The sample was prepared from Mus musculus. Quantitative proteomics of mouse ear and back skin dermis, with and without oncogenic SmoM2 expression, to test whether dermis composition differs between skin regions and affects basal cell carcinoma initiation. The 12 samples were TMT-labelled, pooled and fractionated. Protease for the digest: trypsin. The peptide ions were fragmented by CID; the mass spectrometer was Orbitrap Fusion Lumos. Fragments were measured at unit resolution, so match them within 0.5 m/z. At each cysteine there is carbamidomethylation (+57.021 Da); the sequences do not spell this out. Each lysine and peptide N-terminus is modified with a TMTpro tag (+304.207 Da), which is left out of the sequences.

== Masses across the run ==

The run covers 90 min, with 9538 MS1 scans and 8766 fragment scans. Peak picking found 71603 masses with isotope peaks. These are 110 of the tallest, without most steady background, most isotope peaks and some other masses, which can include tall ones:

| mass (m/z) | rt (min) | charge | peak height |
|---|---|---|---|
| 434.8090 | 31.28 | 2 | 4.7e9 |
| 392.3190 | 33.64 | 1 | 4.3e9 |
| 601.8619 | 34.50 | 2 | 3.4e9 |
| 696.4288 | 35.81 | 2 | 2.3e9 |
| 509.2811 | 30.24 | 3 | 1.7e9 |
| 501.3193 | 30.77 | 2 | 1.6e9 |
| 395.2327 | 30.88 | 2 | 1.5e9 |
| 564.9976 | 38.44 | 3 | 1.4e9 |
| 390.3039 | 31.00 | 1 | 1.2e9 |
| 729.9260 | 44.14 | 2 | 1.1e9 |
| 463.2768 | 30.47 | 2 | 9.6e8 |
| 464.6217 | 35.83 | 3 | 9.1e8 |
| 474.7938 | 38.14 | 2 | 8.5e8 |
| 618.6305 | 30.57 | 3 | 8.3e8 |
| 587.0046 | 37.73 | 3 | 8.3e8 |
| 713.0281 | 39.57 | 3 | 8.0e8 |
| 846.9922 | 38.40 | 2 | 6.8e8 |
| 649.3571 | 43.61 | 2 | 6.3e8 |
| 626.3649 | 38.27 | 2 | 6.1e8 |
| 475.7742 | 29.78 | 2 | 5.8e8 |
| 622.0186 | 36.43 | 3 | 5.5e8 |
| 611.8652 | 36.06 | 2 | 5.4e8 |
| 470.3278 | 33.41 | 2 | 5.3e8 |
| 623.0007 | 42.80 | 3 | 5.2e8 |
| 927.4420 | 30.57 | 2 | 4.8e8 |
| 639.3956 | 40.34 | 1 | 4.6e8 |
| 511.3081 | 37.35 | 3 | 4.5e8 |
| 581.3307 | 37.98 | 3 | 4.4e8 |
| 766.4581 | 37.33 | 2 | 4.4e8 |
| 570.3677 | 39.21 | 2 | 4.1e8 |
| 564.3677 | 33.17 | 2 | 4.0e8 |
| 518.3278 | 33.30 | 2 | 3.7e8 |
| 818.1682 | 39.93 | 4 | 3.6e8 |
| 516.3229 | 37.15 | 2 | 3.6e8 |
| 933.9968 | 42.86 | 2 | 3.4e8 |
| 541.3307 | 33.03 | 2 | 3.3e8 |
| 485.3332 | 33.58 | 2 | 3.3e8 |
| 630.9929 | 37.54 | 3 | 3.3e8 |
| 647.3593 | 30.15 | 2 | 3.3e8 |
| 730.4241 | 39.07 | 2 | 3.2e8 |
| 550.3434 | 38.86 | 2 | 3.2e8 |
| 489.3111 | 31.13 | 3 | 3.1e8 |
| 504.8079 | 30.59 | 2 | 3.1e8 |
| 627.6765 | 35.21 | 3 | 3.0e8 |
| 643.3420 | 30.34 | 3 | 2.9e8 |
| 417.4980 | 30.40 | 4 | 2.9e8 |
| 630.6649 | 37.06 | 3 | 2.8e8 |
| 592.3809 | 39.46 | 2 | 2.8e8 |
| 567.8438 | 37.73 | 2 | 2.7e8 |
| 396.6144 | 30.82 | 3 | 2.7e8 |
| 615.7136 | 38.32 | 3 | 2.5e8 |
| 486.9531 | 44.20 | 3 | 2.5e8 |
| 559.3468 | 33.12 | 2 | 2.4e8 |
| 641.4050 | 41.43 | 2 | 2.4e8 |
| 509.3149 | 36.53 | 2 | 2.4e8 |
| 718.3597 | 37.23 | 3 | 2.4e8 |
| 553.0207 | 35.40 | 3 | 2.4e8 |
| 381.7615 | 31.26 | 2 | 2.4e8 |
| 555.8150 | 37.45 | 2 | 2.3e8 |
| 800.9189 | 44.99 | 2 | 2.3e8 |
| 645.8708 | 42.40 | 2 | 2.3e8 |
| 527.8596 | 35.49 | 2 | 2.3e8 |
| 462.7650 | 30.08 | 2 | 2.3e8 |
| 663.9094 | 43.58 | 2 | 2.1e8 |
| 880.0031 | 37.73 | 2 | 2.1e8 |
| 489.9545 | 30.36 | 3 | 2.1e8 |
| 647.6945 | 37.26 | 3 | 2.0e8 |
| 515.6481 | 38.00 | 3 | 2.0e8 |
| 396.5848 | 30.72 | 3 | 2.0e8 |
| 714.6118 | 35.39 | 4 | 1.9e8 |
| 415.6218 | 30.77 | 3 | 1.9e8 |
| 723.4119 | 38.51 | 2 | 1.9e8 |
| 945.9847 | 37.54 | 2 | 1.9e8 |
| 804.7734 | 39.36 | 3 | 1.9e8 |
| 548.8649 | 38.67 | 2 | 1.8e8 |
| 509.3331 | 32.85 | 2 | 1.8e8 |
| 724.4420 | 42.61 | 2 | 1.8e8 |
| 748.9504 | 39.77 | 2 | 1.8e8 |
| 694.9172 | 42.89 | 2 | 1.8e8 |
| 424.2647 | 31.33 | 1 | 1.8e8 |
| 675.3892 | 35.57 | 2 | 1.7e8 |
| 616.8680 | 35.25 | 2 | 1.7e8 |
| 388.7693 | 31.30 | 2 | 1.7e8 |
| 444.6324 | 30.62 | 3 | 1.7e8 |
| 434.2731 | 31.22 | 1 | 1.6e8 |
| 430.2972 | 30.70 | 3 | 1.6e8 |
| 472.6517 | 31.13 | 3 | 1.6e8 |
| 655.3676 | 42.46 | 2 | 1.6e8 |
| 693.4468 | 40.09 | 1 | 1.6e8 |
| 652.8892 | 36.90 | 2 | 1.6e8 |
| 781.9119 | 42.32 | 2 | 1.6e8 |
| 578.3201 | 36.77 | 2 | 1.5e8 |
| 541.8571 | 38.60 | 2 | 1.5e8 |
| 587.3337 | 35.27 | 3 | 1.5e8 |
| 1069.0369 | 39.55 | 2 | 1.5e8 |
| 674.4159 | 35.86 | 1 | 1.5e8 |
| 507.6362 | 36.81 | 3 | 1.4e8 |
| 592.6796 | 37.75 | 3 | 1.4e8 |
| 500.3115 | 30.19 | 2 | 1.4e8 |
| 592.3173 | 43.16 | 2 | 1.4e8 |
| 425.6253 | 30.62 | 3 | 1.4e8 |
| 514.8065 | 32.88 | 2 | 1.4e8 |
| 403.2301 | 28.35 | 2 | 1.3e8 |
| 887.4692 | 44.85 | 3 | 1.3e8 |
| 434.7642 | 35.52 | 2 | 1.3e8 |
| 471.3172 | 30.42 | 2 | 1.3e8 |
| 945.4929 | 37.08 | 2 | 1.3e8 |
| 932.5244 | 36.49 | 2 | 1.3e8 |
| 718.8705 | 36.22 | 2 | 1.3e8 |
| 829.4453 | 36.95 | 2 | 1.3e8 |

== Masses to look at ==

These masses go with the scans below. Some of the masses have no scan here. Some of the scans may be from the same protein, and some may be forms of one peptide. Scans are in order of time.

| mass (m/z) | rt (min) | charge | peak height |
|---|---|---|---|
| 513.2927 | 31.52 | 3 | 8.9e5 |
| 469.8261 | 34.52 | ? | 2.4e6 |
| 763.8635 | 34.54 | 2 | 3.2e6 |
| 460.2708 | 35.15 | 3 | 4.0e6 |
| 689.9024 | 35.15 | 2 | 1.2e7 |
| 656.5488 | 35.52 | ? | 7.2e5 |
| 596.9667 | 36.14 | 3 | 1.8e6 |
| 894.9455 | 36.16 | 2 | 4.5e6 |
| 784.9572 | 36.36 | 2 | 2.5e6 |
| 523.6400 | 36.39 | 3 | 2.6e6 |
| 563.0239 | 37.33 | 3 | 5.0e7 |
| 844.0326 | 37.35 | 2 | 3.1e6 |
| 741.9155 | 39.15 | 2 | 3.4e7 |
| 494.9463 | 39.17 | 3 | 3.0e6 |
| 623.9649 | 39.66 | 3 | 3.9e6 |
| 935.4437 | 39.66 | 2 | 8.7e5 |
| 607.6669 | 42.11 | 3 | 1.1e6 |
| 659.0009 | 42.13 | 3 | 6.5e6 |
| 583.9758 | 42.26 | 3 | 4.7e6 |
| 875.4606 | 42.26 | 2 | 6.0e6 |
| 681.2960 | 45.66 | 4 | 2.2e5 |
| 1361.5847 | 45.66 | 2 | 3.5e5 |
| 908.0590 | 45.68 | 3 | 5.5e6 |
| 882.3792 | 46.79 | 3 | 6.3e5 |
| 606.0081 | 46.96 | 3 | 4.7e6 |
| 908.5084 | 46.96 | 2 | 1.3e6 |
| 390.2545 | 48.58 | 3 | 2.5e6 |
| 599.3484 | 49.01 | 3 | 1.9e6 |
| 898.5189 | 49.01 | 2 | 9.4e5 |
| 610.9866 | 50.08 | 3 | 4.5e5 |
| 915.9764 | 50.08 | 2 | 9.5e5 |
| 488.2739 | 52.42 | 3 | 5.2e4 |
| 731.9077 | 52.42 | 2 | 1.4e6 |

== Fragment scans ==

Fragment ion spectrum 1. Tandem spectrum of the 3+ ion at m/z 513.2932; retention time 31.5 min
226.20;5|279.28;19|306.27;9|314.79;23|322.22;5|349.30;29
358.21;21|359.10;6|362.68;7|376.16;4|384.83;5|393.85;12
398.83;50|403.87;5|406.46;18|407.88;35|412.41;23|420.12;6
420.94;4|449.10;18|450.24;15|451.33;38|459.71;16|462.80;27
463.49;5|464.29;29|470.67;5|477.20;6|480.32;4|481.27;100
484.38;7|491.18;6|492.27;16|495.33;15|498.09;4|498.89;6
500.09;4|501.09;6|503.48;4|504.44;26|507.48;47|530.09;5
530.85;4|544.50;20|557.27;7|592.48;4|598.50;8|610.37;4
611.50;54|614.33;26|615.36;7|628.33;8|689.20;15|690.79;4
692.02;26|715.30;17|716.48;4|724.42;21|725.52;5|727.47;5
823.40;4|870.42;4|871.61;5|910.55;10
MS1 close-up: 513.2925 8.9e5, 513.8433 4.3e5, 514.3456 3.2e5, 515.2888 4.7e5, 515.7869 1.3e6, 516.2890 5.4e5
Peak annotations:
m/z 279.28: b2++
m/z 306.27: y2++
m/z 314.79: b3++
m/z 349.30: b4-H2O++
m/z 358.21: b4++
m/z 398.83: b5-H2O++
m/z 407.88: b5++
m/z 412.41: y4++
m/z 420.12: b1
m/z 451.33: y1
m/z 464.29: b6++
m/z 507.48: precursor-H2O+++
m/z 544.50: b7++
m/z 557.27: b2
m/z 610.37: b3-H2O
m/z 611.50: y2
m/z 628.33: b3
m/z 715.30: b4
m/z 716.48: b4 isotope
m/z 724.42: y3
m/z 725.52: y3 isotope
m/z 823.40: y4
m/z 910.55: y5
Ranking:
* DHASVICK: 99%
Protein: Scavenger receptor cysteine-rich type 1 protein M130 (Cd163, Q2VLH6)

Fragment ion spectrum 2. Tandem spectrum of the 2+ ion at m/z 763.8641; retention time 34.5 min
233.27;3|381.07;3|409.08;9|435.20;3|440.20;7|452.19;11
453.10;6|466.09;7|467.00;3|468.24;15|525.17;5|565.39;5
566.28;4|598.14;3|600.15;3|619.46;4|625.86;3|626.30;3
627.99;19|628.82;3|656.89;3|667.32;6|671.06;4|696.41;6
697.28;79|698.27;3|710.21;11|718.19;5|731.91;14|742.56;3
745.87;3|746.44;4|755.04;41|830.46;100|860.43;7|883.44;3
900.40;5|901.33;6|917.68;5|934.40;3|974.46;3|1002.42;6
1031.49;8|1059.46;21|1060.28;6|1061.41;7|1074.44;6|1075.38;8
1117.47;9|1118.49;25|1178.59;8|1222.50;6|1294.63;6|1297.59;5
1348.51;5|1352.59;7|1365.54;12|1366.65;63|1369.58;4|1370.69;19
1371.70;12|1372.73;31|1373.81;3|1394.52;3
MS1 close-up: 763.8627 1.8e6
Peak annotations:
m/z 440.20: a1
m/z 468.24: b1
m/z 525.17: b2
m/z 667.32: y7
m/z 697.28: b4
m/z 698.27: b4 isotope
m/z 755.04: precursor-H2O++
m/z 830.46: y8
m/z 860.43: b5
m/z 974.46: b7
m/z 1002.42: y10
m/z 1031.49: b8
m/z 1059.46: y11
m/z 1060.28: y11 isotope
m/z 1178.59: b9
m/z 1352.59: b11
Ranking:
* YGGDYGGGFSSR: 99%
Protein: Keratin, type II cytoskeletal 1b (Krt77, Q6IFZ6) (or a close relative)

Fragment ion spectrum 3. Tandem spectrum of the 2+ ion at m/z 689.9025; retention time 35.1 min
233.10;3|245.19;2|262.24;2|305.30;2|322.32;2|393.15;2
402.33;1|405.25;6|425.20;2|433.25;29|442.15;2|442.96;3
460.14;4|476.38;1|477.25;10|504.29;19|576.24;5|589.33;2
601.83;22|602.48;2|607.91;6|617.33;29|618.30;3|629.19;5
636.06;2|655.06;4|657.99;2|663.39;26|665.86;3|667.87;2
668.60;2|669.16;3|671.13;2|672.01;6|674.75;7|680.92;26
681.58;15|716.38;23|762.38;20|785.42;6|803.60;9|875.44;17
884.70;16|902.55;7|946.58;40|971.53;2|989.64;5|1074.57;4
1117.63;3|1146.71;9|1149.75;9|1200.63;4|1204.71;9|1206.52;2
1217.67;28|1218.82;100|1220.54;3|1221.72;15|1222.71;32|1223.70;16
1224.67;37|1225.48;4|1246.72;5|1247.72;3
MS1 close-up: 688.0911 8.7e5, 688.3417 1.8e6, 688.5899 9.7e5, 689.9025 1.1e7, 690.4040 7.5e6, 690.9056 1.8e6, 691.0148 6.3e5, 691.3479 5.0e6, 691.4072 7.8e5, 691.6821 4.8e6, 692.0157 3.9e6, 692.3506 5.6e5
Peak annotations:
m/z 405.25: a1
m/z 433.25: b1
m/z 460.14: y4-NH3
m/z 477.25: y4
m/z 504.29: b2
m/z 576.24: y5
m/z 589.33: a3
m/z 617.33: b3
m/z 618.30: b3 isotope
m/z 663.39: y6
m/z 680.92: precursor-H2O++
m/z 716.38: b4
m/z 762.38: y7
m/z 785.42: b5-H2O
m/z 803.60: b5
m/z 875.44: y8
m/z 902.55: b6
m/z 946.58: y9
m/z 971.53: b7-H2O
m/z 989.64: b7
m/z 1117.63: b8
m/z 1204.71: b9
Ranking:
* QALVSVSQSR: 99%
Protein: Keratin, type II cytoskeletal 1b (Krt77, Q6IFZ6) (or a close relative)

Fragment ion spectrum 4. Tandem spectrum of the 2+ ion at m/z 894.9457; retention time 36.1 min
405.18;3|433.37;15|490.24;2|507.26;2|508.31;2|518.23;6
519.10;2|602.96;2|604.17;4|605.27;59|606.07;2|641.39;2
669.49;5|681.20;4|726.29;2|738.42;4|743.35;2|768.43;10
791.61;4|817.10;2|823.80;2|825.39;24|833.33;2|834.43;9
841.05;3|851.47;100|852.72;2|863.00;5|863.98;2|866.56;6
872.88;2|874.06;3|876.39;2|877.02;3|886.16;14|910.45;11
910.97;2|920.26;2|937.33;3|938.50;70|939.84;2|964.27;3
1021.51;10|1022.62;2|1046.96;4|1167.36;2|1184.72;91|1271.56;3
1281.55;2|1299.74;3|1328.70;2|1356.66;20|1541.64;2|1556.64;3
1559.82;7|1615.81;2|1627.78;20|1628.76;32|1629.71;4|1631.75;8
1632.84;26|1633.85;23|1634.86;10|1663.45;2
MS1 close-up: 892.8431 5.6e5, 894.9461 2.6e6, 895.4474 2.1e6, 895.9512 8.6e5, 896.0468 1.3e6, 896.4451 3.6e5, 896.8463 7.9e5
Peak annotations:
m/z 405.18: a1
m/z 433.37: b1
m/z 518.23: y5
m/z 519.10: y5 isotope
m/z 605.27: b3
m/z 606.07: b3 isotope
m/z 681.20: y6
m/z 738.42: y7
m/z 768.43: b4
m/z 825.39: b5
m/z 834.43: y8-NH3
m/z 851.47: y8
m/z 886.16: precursor-H2O++
m/z 910.45: a6
m/z 938.50: b6
m/z 1021.51: y10
m/z 1022.62: y10 isotope
m/z 1184.72: y11
m/z 1271.56: b9
m/z 1299.74: y12
m/z 1328.70: b10
m/z 1356.66: y13
Ranking:
* QGDYGIP[Oxidation]GYGQTGR: 90%
Protein: Collagen alpha-5(VI) chain (Col6a5, A6H584)

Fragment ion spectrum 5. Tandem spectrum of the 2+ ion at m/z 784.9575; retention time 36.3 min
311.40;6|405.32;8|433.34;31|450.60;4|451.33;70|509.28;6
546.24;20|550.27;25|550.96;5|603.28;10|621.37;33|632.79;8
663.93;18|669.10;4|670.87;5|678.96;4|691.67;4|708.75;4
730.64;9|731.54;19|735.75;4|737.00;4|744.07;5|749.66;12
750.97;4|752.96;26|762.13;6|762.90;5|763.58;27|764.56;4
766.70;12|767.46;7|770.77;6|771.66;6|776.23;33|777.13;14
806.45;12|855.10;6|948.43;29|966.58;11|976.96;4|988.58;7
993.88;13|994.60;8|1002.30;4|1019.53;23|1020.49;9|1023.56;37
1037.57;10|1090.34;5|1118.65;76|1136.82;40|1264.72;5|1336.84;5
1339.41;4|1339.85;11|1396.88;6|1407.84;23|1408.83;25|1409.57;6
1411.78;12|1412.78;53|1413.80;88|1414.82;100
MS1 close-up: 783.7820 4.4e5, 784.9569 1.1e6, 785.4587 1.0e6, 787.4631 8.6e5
Peak annotations:
m/z 405.32: a1
m/z 433.34: b1
m/z 451.33: y1
m/z 546.24: b2
m/z 550.27: y2
m/z 603.28: b3
m/z 621.37: y3
m/z 749.66: y4
m/z 763.58: b4
m/z 764.56: b4 isotope
m/z 776.23: precursor-H2O++
m/z 806.45: y5
m/z 948.43: b6
m/z 966.58: y6
m/z 1019.53: b7
m/z 1020.49: b7 isotope
m/z 1023.56: y7
m/z 1118.65: b8
m/z 1136.82: y8
Ranking:
* QLGCGQAVK: 99%
Protein: Scavenger receptor cysteine-rich type 1 protein M130 (Cd163, Q2VLH6)

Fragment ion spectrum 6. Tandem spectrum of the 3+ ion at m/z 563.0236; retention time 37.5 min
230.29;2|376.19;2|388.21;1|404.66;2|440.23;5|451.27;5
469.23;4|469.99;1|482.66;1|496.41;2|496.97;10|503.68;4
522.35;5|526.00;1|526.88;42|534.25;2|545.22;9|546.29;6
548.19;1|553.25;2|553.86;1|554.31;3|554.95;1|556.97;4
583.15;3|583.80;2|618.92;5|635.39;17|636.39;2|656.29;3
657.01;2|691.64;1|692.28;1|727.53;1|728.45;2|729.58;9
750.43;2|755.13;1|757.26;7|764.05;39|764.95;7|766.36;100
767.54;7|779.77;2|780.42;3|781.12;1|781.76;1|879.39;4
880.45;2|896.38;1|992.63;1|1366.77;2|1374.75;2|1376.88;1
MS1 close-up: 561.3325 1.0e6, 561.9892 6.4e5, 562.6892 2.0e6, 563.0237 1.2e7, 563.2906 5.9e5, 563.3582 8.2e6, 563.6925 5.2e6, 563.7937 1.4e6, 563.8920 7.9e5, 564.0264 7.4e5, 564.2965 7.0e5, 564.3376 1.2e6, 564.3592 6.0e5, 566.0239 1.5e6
Peak annotations:
m/z 404.66: b2++
m/z 440.23: y5++
m/z 451.27: y1
m/z 469.23: b3++
m/z 522.35: y2
m/z 526.88: b4++
m/z 556.97: precursor-H2O+++
m/z 618.92: b6++
m/z 635.39: y3
m/z 636.39: y3 isotope
m/z 656.29: y6++
m/z 750.43: y4
m/z 780.42: a2
m/z 879.39: y5
m/z 880.45: y5 isotope
Ranking:
* AKEDLAK: 99%
Protein: Keratin, type II cytoskeletal 1b (Krt77, Q6IFZ6) (or a close relative)

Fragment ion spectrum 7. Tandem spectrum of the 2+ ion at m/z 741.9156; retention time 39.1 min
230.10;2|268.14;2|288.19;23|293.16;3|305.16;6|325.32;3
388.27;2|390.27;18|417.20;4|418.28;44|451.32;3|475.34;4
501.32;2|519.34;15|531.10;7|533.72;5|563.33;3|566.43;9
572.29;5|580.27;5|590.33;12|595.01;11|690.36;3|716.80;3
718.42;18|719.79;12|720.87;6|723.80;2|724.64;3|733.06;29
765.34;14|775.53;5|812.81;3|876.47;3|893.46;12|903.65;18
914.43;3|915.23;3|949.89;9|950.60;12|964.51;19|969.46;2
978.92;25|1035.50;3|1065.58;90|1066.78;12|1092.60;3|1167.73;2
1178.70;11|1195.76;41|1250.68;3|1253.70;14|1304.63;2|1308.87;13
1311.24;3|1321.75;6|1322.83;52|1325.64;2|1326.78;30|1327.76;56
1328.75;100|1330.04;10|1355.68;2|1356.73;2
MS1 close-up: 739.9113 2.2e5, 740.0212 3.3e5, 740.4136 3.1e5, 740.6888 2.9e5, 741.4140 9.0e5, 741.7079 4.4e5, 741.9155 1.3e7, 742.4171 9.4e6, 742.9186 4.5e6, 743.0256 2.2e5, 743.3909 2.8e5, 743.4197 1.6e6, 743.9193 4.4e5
Peak annotations:
m/z 288.19: y2
m/z 390.27: a1
m/z 417.20: y3
m/z 418.28: b1
m/z 501.32: b2-H2O
m/z 519.34: b2
m/z 563.33: y4-NH3
m/z 572.29: b3-H2O
m/z 580.27: y4
m/z 590.33: b3
m/z 718.42: b4
m/z 733.06: precursor-H2O++
m/z 765.34: y6
m/z 775.53: b5
m/z 876.47: y7-NH3
m/z 893.46: y7
m/z 903.65: b6
m/z 964.51: y8
m/z 1065.58: y9
m/z 1066.78: y9 isotope
m/z 1167.73: a8
m/z 1178.70: b8-NH3
m/z 1195.76: b8
m/z 1308.87: b9
Ranking:
* ITAQGQYELR: 99%
Protein: Tenascin (Tnc, Q80YX1)

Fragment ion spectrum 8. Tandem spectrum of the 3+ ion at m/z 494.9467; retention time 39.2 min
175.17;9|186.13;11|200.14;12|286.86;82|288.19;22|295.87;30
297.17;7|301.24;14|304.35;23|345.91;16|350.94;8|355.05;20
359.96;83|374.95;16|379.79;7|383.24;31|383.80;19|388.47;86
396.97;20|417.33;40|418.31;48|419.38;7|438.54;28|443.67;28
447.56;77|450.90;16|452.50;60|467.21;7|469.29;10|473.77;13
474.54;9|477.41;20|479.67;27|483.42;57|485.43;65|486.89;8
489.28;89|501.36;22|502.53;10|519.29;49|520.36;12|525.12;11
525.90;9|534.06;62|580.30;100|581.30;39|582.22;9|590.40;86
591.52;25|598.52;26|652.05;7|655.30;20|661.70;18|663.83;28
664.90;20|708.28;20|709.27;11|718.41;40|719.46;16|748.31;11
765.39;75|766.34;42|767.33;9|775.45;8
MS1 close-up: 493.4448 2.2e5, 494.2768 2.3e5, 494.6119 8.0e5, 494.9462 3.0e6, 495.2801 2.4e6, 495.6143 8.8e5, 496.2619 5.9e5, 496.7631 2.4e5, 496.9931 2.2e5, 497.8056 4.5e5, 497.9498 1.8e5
Same neutral mass as scan 7, in a different charge state and at about the same time. Recurring here: that scan's b2, b3, b4, b5, y2, y3, y4 and y6.
Peak annotations:
m/z 175.17: y1
m/z 288.19: y2
m/z 383.24: y6++
m/z 388.47: b5++
m/z 417.33: y3
m/z 418.31: b1
m/z 419.38: b1 isotope
m/z 447.56: y7++
m/z 452.50: b6++
m/z 489.28: precursor-H2O+++
m/z 501.36: b2-H2O
m/z 502.53: b2-H2O isotope
m/z 519.29: b2
m/z 520.36: b2 isotope
m/z 534.06: b7++
m/z 580.30: y4
m/z 581.30: y4 isotope
m/z 590.40: b3
m/z 591.52: b3 isotope
m/z 598.52: b8++
m/z 708.28: y5
m/z 709.27: y5 isotope
m/z 718.41: b4
m/z 719.46: b4 isotope
m/z 765.39: y6
m/z 766.34: y6 isotope
m/z 775.45: b5
Ranking:
* ITAQGQYELR: 99%
Protein: Tenascin (Tnc, Q80YX1)

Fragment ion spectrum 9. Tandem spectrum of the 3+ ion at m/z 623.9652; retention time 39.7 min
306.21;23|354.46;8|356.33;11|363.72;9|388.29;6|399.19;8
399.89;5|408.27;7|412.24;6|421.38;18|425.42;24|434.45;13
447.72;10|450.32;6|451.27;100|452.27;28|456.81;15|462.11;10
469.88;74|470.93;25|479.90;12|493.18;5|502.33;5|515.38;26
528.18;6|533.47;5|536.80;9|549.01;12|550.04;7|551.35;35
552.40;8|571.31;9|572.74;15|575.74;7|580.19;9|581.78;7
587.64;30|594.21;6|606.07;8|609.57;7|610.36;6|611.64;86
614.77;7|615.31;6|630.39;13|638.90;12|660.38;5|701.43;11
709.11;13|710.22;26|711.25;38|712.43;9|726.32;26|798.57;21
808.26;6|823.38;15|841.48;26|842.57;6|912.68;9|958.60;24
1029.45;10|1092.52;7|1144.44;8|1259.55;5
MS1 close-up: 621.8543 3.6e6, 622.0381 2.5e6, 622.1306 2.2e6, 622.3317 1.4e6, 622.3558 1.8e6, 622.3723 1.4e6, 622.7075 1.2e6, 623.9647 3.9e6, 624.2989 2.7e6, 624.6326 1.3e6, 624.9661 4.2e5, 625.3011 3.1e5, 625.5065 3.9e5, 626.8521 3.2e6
Peak annotations:
m/z 306.21: y2++
m/z 363.72: y3++
m/z 421.38: y4++
m/z 447.72: y5-H2O++
m/z 451.27: y1
m/z 456.81: y5++
m/z 479.90: b5++
m/z 515.38: b6++
m/z 533.47: b2-H2O
m/z 536.80: y6++
m/z 551.35: b2
m/z 552.40: b2 isotope
m/z 571.31: y7-H2O++
m/z 572.74: b7++
m/z 580.19: y7++
m/z 611.64: y2
m/z 630.39: b8++
m/z 660.38: y8++
m/z 710.22: b9++ or y9++
m/z 711.25: b3
m/z 712.43: b3 isotope
m/z 726.32: y3
m/z 798.57: b4
m/z 823.38: y4-H2O
m/z 841.48: y4
m/z 842.57: y4 isotope
m/z 958.60: b5
m/z 1029.45: b6
m/z 1144.44: b7
m/z 1259.55: b8
Ranking:
* FVCSCADDCK: 99%
Protein: Ectonucleotide pyrophosphatase/phosphodiesterase family member 1 (Enpp1, P06802)

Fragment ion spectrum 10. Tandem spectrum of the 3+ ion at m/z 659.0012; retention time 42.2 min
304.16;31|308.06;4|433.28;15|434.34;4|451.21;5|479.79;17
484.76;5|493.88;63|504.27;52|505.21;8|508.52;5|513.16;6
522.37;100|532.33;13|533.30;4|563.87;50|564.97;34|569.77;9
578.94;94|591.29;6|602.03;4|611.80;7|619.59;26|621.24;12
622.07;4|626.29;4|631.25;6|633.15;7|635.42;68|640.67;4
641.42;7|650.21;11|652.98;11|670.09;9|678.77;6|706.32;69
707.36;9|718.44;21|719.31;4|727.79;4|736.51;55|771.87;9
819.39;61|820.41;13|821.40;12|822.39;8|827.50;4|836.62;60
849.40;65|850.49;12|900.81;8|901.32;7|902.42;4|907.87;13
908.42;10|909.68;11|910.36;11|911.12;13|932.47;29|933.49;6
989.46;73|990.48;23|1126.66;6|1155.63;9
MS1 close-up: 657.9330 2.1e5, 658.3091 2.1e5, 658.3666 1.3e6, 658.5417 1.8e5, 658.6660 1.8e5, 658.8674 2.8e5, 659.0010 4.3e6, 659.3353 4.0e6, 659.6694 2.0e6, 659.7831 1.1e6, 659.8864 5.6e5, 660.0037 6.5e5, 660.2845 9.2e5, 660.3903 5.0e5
Peak annotations:
m/z 304.16: y2
m/z 433.28: b1 or y3
m/z 493.88: b6++
m/z 504.27: y4
m/z 505.21: y4 isotope
m/z 522.37: b7++
m/z 532.33: b2
m/z 533.30: b2 isotope
m/z 563.87: y10++
m/z 569.77: b8-H2O++
m/z 578.94: b8++
m/z 635.42: b9++
m/z 652.98: precursor-H2O+++
m/z 670.09: b10-H2O++
m/z 706.32: y6
m/z 707.36: y6 isotope
m/z 718.44: b4
m/z 719.31: b4 isotope
m/z 736.51: b11++
m/z 771.87: y14++ or b12++
m/z 819.39: y7
m/z 820.41: y7 isotope
m/z 827.50: b13-H2O++
m/z 836.62: b13++
m/z 849.40: b5
m/z 850.49: b5 isotope
m/z 932.47: y8
m/z 933.49: y8 isotope
m/z 989.46: y9
m/z 990.48: y9 isotope
m/z 1126.66: y10
Ranking:
* QVEGMHGLISDAEER: 99%
Protein: Keratin, type II cytoskeletal 1b (Krt77, Q6IFZ6) (or a close relative)

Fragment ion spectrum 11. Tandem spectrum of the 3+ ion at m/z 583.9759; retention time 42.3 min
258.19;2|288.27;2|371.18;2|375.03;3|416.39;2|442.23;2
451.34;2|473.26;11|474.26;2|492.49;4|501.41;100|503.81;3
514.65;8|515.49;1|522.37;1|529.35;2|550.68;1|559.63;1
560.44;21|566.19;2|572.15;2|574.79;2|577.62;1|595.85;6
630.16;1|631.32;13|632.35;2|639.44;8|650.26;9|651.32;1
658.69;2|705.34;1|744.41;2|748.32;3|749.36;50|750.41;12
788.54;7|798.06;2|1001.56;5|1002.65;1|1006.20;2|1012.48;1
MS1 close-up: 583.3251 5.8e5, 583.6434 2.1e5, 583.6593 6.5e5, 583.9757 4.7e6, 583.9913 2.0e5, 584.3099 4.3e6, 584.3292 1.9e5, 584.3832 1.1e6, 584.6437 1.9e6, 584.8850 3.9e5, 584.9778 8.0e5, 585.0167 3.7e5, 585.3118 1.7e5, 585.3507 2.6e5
Peak annotations:
m/z 473.26: y4
m/z 474.26: y4 isotope
m/z 501.41: y9++
m/z 503.81: b6++
m/z 560.44: b7++ or y5
m/z 595.85: b8++
m/z 631.32: y6
m/z 632.35: y6 isotope
m/z 639.44: b9++
m/z 650.26: b3
m/z 651.32: b3 isotope
m/z 744.41: y7
m/z 749.36: b4
m/z 750.41: b4 isotope
m/z 788.54: b12++
m/z 1001.56: y9
m/z 1002.65: y9 isotope
Ranking:
* ESEVPCIASGQLR: 99%
Protein: Scavenger receptor cysteine-rich type 1 protein M130 (Cd163, Q2VLH6)

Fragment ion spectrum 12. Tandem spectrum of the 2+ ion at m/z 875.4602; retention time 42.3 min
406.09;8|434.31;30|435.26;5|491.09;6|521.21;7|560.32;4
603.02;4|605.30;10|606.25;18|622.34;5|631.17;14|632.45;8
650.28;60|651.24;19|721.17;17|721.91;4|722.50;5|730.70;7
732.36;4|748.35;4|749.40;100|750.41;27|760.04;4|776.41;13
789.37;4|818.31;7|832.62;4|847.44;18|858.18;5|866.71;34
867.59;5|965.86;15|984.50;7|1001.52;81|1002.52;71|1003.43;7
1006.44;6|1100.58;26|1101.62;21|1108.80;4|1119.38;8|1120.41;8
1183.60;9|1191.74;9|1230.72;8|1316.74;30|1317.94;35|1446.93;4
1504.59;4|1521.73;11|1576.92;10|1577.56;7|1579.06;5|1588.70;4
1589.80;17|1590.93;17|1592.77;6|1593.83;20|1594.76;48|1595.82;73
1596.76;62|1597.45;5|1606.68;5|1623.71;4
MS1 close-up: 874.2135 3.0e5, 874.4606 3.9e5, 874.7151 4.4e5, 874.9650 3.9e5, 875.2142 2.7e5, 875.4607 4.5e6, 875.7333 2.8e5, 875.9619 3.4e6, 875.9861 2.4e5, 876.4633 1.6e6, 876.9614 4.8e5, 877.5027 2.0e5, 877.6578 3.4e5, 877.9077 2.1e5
The same neutral mass as scan 11, at another charge and at about the same time. Recurring here: that scan's b3, b4, y6 and y9.
Peak annotations:
m/z 434.31: b1
m/z 435.26: b1 isotope
m/z 521.21: b2
m/z 560.32: y5
m/z 622.34: a3
m/z 631.17: y6
m/z 632.45: b3-H2O
m/z 650.28: b3
m/z 651.24: b3 isotope
m/z 732.36: b4-NH3
m/z 749.40: b4
m/z 750.41: b4 isotope
m/z 866.71: precursor-H2O++
m/z 984.50: y9-NH3
m/z 1001.52: y9
m/z 1006.44: b6
m/z 1100.58: y10
m/z 1101.62: y10 isotope
m/z 1316.74: y12
Ranking:
* ESEVPCIASGQLR: 99%
Protein: Scavenger receptor cysteine-rich type 1 protein M130 (Cd163, Q2VLH6)

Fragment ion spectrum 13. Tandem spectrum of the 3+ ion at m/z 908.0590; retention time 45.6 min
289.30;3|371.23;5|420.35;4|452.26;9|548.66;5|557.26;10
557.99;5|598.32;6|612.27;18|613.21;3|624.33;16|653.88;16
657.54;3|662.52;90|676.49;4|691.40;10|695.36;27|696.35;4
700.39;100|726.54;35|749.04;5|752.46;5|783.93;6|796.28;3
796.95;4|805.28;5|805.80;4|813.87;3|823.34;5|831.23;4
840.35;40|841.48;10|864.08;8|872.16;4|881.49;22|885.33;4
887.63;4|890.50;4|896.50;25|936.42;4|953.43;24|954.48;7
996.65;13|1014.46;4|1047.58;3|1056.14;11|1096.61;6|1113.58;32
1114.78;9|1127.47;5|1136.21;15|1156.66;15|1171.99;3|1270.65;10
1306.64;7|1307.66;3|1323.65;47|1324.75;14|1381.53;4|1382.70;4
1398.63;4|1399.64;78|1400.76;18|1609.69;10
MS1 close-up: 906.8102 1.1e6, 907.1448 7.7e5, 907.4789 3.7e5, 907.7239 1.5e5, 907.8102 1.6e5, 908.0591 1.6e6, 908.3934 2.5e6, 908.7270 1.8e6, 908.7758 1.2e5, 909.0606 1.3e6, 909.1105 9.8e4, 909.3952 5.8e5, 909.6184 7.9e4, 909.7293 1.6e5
Peak annotations:
m/z 289.30: y2
m/z 420.35: b1
m/z 452.26: y3
m/z 557.26: y8++
m/z 612.27: y4
m/z 613.21: y4 isotope
m/z 624.33: b3
m/z 662.52: y10++
m/z 691.40: b10-H2O++
m/z 695.36: b4
m/z 696.35: b4 isotope
m/z 700.39: b10++
m/z 726.54: y5
m/z 749.04: b11++
m/z 752.46: b5
m/z 783.93: y12++
m/z 823.34: y6-NH3
m/z 840.35: y6
m/z 841.48: y6 isotope
m/z 864.08: y13++
m/z 881.49: b6
m/z 885.33: b13++
m/z 936.42: y7-NH3
m/z 953.43: y7
m/z 954.48: y7 isotope
m/z 996.65: b7
m/z 1014.46: y16++
m/z 1056.14: b16++
m/z 1113.58: y8
m/z 1136.21: b17++
m/z 1156.66: b8
m/z 1270.65: b9
m/z 1306.64: y10-NH3
m/z 1307.66: y10-NH3 isotope
m/z 1323.65: y10
m/z 1324.75: y10 isotope
m/z 1381.53: b10-H2O
m/z 1382.70: b10-H2O isotope
m/z 1399.64: b10
m/z 1400.76: b10 isotope
m/z 1609.69: b12
Ranking:
* DGFAGEDCNEPLCLNNCYNR: 99%
Protein: Tenascin (Tnc, Q80YX1)

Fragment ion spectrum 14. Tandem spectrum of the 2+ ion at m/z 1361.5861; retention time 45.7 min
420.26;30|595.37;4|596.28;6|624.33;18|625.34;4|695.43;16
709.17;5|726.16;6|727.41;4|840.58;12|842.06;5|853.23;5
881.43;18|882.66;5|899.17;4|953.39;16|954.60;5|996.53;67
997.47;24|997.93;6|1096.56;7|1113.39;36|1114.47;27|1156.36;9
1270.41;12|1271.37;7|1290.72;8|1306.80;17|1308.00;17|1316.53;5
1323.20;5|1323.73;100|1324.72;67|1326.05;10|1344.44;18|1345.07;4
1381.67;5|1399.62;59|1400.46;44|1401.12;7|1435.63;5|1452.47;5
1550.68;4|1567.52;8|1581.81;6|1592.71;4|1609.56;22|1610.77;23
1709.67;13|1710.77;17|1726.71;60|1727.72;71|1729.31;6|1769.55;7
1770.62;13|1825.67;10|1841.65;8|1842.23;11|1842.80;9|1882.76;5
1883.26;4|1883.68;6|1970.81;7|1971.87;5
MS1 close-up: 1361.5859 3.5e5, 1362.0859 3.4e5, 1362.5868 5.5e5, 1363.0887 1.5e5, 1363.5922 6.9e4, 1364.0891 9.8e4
Same neutral mass as scan 13, at another charge and at about the same time. The peaks in common include scan 13's b9, b10, b12, y5, y6, y7, y8 and y10.
Peak annotations:
m/z 420.26: b1
m/z 595.37: y4-NH3
m/z 596.28: a3
m/z 624.33: b3
m/z 625.34: b3 isotope
m/z 695.43: b4
m/z 709.17: y5-NH3
m/z 726.16: y5
m/z 840.58: y6
m/z 881.43: b6
m/z 953.39: y7
m/z 996.53: b7
m/z 997.47: b7 isotope
m/z 1096.56: y8-NH3
m/z 1113.39: y8
m/z 1114.47: y8 isotope
m/z 1156.36: b8
m/z 1270.41: b9
m/z 1271.37: b9 isotope
m/z 1323.73: y10
m/z 1324.72: y10 isotope
m/z 1381.67: b10-H2O
m/z 1399.62: b10
m/z 1400.46: b10 isotope
m/z 1435.63: y11-NH3
m/z 1452.47: y11
m/z 1581.81: a12
m/z 1592.71: b12-NH3
m/z 1609.56: b12
m/z 1709.67: y13-NH3
m/z 1710.77: y13-NH3 isotope
m/z 1726.71: y13
m/z 1727.72: y13 isotope
m/z 1769.55: b13
m/z 1841.65: y14
m/z 1882.76: b14
m/z 1970.81: y15
m/z 1971.87: y15 isotope
Ranking:
* DGFAGEDCNEPLCLNNCYNR: 99%
Protein: Tenascin (Tnc, Q80YX1)

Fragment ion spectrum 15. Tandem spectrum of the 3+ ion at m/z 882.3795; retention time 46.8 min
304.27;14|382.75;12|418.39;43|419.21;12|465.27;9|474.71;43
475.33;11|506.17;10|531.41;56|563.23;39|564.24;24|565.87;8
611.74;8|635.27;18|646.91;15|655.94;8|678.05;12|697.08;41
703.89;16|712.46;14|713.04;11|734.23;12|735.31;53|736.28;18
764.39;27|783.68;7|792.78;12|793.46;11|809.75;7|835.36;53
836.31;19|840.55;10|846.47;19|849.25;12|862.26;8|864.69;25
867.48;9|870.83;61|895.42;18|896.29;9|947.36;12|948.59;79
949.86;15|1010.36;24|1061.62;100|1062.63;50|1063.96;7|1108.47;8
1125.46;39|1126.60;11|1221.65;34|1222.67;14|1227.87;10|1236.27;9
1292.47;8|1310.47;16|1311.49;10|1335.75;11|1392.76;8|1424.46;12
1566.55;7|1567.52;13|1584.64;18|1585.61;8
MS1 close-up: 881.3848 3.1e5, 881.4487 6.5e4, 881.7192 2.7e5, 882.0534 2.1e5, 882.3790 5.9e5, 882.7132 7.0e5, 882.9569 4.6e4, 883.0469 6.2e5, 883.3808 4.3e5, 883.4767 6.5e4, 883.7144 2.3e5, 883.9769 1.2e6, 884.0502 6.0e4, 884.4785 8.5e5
Peak annotations:
m/z 304.27: y2
m/z 382.75: b4++
m/z 418.39: b5++
m/z 419.21: y3
m/z 465.27: b1
m/z 506.17: y4
m/z 531.41: b7++
m/z 563.23: y5
m/z 635.27: b3
m/z 646.91: y12-H2O++
m/z 655.94: y12++
m/z 697.08: b10++
m/z 703.89: y13-H2O++
m/z 713.04: y13++
m/z 735.31: y7
m/z 736.28: y7 isotope
m/z 764.39: b4
m/z 783.68: y14-H2O++
m/z 792.78: y14++
m/z 835.36: b5
m/z 836.31: b5 isotope
m/z 840.55: y15-H2O++
m/z 849.25: y15++
m/z 895.42: y8
m/z 896.29: y8 isotope
m/z 948.59: b6
m/z 1010.36: y9
m/z 1061.62: b7
m/z 1062.63: b7 isotope
m/z 1108.47: y10-NH3
m/z 1125.46: y10
m/z 1126.60: y10 isotope
m/z 1221.65: b8
m/z 1222.67: b8 isotope
m/z 1236.27: b20++
m/z 1292.47: y12-H2O
m/z 1310.47: y12
m/z 1311.49: y12 isotope
m/z 1335.75: b9
m/z 1392.76: b10
m/z 1424.46: y13
m/z 1566.55: y14-H2O
m/z 1567.52: y14-NH3
m/z 1584.64: y14
m/z 1585.61: y14 isotope
Ranking:
* CVAEALLCNGQDDCGDGSDER: 99%
Protein: Prolow-density lipoprotein receptor-related protein 1 (Lrp1, Q91ZX7)

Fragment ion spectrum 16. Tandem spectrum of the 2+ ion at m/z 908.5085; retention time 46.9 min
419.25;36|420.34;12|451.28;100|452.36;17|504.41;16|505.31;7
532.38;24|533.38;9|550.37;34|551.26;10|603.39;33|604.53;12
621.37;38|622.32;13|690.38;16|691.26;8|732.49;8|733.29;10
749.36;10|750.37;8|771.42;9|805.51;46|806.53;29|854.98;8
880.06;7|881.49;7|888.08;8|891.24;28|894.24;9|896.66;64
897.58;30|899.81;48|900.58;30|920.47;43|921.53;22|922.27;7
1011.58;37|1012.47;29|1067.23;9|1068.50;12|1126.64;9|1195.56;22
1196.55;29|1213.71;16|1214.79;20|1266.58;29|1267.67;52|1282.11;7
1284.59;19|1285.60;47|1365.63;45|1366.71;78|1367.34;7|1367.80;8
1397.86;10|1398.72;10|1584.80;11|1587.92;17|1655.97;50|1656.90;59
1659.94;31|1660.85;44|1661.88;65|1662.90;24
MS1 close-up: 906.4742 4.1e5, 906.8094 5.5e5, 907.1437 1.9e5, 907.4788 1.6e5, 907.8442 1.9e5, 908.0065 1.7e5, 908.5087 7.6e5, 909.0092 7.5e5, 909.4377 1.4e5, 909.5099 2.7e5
Peak annotations:
m/z 419.25: b1
m/z 420.34: b1 isotope
m/z 451.28: y1
m/z 452.36: y1 isotope
m/z 504.41: a2
m/z 532.38: b2 or y2-H2O
m/z 550.37: y2
m/z 551.26: y2 isotope
m/z 603.39: b3
m/z 604.53: b3 isotope
m/z 621.37: y3
m/z 622.32: y3 isotope
m/z 690.38: b4
m/z 691.26: b4 isotope
m/z 732.49: y4-NH3
m/z 749.36: y4
m/z 805.51: b5
m/z 806.53: b5 isotope
m/z 896.66: y5
m/z 897.58: y5 isotope
m/z 899.81: precursor-H2O++
m/z 920.47: b6
m/z 921.53: b6 isotope
m/z 1011.58: y6
m/z 1012.47: y6 isotope
m/z 1126.64: y7
m/z 1195.56: b8
m/z 1196.55: y8-NH3
m/z 1213.71: y8
m/z 1266.58: b9
m/z 1267.67: y9-NH3
m/z 1284.59: y9
m/z 1365.63: b10
m/z 1397.86: y10
m/z 1398.72: y10 isotope
Ranking:
* NIASDDFQAVK: 99%
Protein: Collagen alpha-5(VI) chain (Col6a5, A6H584)

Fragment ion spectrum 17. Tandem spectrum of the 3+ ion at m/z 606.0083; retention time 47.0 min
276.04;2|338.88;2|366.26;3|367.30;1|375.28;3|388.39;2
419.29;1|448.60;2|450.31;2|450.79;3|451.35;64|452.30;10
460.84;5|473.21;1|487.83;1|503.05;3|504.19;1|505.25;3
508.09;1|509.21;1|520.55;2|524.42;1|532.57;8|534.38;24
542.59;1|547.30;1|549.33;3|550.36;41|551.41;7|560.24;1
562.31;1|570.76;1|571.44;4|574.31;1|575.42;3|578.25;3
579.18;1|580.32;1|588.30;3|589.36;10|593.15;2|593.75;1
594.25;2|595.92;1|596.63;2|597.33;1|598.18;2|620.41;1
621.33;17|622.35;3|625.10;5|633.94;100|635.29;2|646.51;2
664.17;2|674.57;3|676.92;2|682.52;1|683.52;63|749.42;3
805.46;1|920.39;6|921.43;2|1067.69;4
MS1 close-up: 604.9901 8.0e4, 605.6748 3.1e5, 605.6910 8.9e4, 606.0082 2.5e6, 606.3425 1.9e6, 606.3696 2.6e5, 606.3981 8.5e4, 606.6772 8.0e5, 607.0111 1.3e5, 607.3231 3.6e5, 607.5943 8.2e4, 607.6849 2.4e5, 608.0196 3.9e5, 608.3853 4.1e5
The same neutral mass as scan 16, at another charge and at about the same time. The peaks in common include that scan's b6, y1, y2, y3 and y4.
Peak annotations:
m/z 375.28: y4++
m/z 451.35: y1
m/z 452.30: y1 isotope
m/z 460.84: b6++
m/z 532.57: b2 or y2-H2O
m/z 534.38: b7++
m/z 550.36: y2
m/z 551.41: y2 isotope
m/z 575.42: a3
m/z 589.36: b8-H2O++
m/z 621.33: y3
m/z 622.35: y3 isotope
m/z 633.94: b9++
m/z 674.57: b10-H2O++
m/z 683.52: b10++
m/z 749.42: y4
m/z 920.39: b6
m/z 921.43: b6 isotope
m/z 1067.69: b7
Ranking:
* NIASDDFQAVK: 99%
Protein: Collagen alpha-5(VI) chain (Col6a5, A6H584)

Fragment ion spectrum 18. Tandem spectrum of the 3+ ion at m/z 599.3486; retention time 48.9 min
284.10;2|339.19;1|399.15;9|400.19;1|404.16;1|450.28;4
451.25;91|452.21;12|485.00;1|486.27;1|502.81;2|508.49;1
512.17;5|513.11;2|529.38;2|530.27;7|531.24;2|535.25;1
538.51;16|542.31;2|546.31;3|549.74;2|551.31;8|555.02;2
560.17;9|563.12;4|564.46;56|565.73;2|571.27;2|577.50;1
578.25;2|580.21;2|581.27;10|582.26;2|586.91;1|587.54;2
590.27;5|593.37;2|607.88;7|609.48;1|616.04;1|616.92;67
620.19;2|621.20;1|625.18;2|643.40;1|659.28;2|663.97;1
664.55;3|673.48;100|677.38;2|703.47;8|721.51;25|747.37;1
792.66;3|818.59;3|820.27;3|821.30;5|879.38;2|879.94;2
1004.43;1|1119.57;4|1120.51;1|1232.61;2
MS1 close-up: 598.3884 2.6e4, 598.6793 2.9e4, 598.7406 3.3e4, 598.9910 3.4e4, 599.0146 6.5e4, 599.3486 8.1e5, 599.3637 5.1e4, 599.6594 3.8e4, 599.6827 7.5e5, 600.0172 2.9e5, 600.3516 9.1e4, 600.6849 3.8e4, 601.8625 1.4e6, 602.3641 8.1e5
Peak annotations:
m/z 451.25: y1
m/z 452.21: y1 isotope
m/z 529.38: y7-H2O++
m/z 538.51: y7++
m/z 551.31: b8-H2O++
m/z 560.17: b8++
m/z 564.46: y2
m/z 607.88: b9-H2O++
m/z 616.92: b9++
m/z 664.55: b10-H2O++
m/z 673.48: b10++
m/z 703.47: b4-H2O
m/z 721.51: b4
m/z 792.66: y4
m/z 818.59: b5
m/z 1119.57: b8
m/z 1120.51: b8 isotope
Ranking:
* VDTTPGEDLIK: 99%
Protein: Keratin, type I cytoskeletal 23 (Krt23, Q99PS0) (or a close relative)

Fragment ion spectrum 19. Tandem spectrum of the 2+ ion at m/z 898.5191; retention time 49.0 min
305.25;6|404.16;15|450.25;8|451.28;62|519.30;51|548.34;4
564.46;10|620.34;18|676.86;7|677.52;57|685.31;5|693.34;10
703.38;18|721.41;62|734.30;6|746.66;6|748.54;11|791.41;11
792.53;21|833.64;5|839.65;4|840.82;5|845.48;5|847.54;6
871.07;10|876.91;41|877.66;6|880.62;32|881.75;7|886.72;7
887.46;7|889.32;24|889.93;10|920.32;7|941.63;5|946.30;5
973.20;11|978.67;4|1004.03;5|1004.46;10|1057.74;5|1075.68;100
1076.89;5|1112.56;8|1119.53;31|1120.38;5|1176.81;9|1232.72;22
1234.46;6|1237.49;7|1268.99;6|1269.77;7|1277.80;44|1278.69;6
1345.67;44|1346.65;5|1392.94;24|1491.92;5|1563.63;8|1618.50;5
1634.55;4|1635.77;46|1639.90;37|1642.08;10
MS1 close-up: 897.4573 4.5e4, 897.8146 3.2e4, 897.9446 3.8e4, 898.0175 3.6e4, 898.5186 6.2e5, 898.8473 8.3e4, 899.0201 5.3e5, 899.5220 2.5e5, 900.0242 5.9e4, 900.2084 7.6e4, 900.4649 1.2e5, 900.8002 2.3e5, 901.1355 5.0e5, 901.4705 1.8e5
The same neutral mass as scan 18, in a different charge state and at about the same time. Recurring here: that scan's b4, b8, y1, y2 and y4.
Peak annotations:
m/z 404.16: b1
m/z 451.28: y1
m/z 519.30: b2
m/z 564.46: y2
m/z 620.34: b3
m/z 677.52: y3
m/z 693.34: a4
m/z 703.38: b4-H2O
m/z 721.41: b4
m/z 792.53: y4
m/z 847.54: a6
m/z 889.32: precursor-H2O++
m/z 978.67: y6
m/z 1004.46: b7
m/z 1057.74: y7-H2O
m/z 1075.68: y7
m/z 1119.53: b8
m/z 1120.38: b8 isotope
m/z 1176.81: y8
m/z 1232.72: b9
m/z 1277.80: y9
m/z 1278.69: y9 isotope
m/z 1345.67: b10
m/z 1346.65: b10 isotope
m/z 1392.94: y10
Ranking:
* VDTTPGEDLIK: 99%
Protein: Keratin, type I cytoskeletal 23 (Krt23, Q99PS0) (or a close relative)

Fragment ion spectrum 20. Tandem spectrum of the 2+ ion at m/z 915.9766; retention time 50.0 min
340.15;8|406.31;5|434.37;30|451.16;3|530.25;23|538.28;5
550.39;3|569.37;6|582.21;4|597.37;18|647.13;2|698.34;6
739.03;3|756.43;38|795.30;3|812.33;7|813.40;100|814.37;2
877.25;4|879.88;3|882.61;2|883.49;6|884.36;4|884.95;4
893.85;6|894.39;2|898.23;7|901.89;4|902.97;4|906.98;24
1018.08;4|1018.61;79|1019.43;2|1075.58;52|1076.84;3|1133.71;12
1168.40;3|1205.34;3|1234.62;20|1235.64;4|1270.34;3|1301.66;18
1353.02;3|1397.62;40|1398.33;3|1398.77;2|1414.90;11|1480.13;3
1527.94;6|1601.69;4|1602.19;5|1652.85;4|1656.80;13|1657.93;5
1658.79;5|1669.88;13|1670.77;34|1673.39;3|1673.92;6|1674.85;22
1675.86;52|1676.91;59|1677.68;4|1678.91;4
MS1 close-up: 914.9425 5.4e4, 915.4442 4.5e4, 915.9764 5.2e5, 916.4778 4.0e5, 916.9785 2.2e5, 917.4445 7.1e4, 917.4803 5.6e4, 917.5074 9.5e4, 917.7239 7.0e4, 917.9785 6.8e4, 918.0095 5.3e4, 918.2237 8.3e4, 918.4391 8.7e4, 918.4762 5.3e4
Peak annotations:
m/z 406.31: a1
m/z 434.37: b1
m/z 530.25: y4
m/z 569.37: a2
m/z 597.37: b2
m/z 698.34: b3
m/z 756.43: y6
m/z 813.40: b4
m/z 814.37: b4 isotope
m/z 894.39: b5-H2O
m/z 906.98: precursor-H2O++
m/z 1018.61: y8
m/z 1019.43: y8 isotope
m/z 1075.58: b6
m/z 1133.71: y9
m/z 1234.62: y10
m/z 1235.64: y10 isotope
m/z 1301.66: b8
m/z 1397.62: y11
m/z 1414.90: b9
m/z 1527.94: b10
m/z 1656.80: b11
m/z 1657.93: b11 isotope
Ranking:
* EYTDVYPEIIER: 99%
Protein: Melanoma-associated antigen D1 (Maged1, Q9QYH6)

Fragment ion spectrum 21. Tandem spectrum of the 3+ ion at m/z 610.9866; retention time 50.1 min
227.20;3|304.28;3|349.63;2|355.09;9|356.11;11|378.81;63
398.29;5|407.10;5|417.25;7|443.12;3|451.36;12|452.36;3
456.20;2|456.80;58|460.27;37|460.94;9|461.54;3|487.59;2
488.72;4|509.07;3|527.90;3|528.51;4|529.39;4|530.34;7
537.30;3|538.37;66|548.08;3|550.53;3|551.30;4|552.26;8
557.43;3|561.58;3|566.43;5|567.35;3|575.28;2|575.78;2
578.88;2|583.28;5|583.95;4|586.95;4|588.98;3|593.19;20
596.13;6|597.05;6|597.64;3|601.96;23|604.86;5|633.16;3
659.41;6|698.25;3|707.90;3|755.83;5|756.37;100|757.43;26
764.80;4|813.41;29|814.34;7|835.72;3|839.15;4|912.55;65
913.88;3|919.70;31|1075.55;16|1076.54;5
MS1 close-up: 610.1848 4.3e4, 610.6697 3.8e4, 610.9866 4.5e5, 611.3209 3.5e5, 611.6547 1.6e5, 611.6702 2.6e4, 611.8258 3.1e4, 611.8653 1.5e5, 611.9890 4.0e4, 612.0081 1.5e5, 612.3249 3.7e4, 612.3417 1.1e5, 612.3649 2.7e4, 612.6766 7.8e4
Same neutral mass as scan 20, at another charge and at about the same time. The peaks in common include that scan's b4, b6, y4 and y6.
Peak annotations:
m/z 304.28: y2
m/z 378.81: y6++
m/z 417.25: y3
m/z 451.36: y7-H2O++
m/z 456.80: b5++
m/z 460.27: y7++
m/z 530.34: y4
m/z 538.37: b6++
m/z 586.95: b7++
m/z 659.41: y5
m/z 707.90: b9++
m/z 756.37: y6
m/z 757.43: y6 isotope
m/z 813.41: b4
m/z 814.34: b4 isotope
m/z 912.55: b5
m/z 1075.55: b6
m/z 1076.54: b6 isotope
Ranking:
* EYTDVYPEIIER: 99%
Protein: Melanoma-associated antigen D1 (Maged1, Q9QYH6)

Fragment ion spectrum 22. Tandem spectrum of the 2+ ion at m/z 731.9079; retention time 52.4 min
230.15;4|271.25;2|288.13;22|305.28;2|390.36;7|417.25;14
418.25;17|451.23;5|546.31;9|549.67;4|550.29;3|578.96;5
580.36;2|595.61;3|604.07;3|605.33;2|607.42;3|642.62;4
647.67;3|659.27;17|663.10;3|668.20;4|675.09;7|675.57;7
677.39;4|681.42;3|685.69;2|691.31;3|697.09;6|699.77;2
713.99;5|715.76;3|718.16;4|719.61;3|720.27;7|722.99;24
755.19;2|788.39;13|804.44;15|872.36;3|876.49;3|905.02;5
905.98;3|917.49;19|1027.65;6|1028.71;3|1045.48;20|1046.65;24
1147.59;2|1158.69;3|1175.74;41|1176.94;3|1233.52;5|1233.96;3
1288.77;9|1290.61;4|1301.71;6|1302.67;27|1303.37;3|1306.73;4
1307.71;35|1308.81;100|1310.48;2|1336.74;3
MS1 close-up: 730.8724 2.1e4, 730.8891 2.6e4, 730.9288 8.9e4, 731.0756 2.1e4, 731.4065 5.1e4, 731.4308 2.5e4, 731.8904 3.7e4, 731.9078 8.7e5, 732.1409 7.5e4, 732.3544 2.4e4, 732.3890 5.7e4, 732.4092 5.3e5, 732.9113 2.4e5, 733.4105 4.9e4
Peak annotations:
m/z 271.25: y2-NH3
m/z 288.13: y2
m/z 390.36: a1
m/z 417.25: y3
m/z 418.25: b1
m/z 546.31: y4 or b2
m/z 659.27: y5
m/z 722.99: precursor-H2O++
m/z 788.39: y6
m/z 804.44: b4
m/z 917.49: y7 or b5
m/z 1045.48: y8
m/z 1046.65: b6
m/z 1147.59: a7
m/z 1175.74: b7
m/z 1288.77: b8
Ranking:
* IQEELEELR: 99%
Protein: Ribosome-binding protein 1 (Rrbp1, Q6ZPS0)

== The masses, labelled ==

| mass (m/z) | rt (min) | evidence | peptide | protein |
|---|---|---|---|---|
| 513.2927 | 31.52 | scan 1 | DHASVICK | Cd163 |
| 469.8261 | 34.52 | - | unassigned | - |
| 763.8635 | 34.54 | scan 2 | YGGDYGGGFSSR | Krt77 (or a close relative) |
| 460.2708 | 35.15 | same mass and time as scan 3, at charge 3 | QALVSVSQSR | Krt77 (or a close relative) |
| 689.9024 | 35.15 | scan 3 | QALVSVSQSR | Krt77 (or a close relative) |
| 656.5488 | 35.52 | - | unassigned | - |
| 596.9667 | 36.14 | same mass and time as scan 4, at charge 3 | QGDYGIP[Oxidation]GYGQTGR | Col6a5 |
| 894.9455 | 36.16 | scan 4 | QGDYGIP[Oxidation]GYGQTGR | Col6a5 |
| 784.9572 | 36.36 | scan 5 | QLGCGQAVK | Cd163 |
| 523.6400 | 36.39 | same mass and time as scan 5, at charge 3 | QLGCGQAVK | Cd163 |
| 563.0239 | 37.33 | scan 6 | AKEDLAK | Krt77 (or a close relative) |
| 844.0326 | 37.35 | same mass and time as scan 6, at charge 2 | AKEDLAK | Krt77 (or a close relative) |
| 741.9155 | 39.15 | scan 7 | ITAQGQYELR | Tnc |
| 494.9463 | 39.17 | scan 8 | ITAQGQYELR | Tnc |
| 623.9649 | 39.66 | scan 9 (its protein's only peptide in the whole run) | FVCSCADDCK | Enpp1 (rests on one peptide) |
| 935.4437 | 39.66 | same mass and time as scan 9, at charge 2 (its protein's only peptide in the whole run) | FVCSCADDCK | Enpp1 (rests on one peptide) |
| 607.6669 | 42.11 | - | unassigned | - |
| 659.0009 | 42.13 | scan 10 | QVEGMHGLISDAEER | Krt77 (or a close relative) |
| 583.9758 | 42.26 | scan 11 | ESEVPCIASGQLR | Cd163 |
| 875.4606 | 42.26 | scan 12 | ESEVPCIASGQLR | Cd163 |
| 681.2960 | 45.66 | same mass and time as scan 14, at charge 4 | DGFAGEDCNEPLCLNNCYNR | Tnc |
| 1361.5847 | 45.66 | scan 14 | DGFAGEDCNEPLCLNNCYNR | Tnc |
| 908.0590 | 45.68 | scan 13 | DGFAGEDCNEPLCLNNCYNR | Tnc |
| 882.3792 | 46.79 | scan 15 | CVAEALLCNGQDDCGDGSDER | Lrp1 |
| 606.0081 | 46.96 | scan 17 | NIASDDFQAVK | Col6a5 |
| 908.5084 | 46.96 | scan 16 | NIASDDFQAVK | Col6a5 |
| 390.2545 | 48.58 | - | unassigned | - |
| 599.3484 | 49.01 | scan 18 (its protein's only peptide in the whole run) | VDTTPGEDLIK | Krt23 (or a close relative) (rests on one peptide) |
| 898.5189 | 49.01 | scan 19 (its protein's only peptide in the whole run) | VDTTPGEDLIK | Krt23 (or a close relative) (rests on one peptide) |
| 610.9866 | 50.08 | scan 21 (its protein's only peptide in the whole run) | EYTDVYPEIIER | Maged1 (rests on one peptide) |
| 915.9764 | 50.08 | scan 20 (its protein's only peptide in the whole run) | EYTDVYPEIIER | Maged1 (rests on one peptide) |
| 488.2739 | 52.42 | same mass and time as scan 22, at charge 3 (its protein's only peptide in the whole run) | IQEELEELR | Rrbp1 (rests on one peptide) |
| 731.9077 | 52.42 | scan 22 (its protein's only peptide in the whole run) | IQEELEELR | Rrbp1 (rests on one peptide) |

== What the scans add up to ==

- Scans 1, 5, 11 and 12: 3 peptides of Scavenger receptor cysteine-rich type 1 protein M130 (Cd163, Q2VLH6). These scans cover residues 190-197, 708-720 and 970-978 of its 1121 residues.
- Scans 2, 3, 6 and 10: 4 peptides of Keratin, type II cytoskeletal 1b (Krt77, Q6IFZ6). These scans cover residues 32-41, 43-54, 405-419 and 441-447 of its 572 residues. 1 of the peptides could also come from a close relative.
- Scans 4, 16 and 17: 2 peptides of Collagen alpha-5(VI) chain (Col6a5, A6H584). These scans cover residues 1682-1695 and 2006-2016 of its 2640 residues.
- Scans 7, 8, 13 and 14: 2 peptides of Tenascin (Tnc, Q80YX1). These scans cover residues 272-291 and 1973-1982 of its 2110 residues.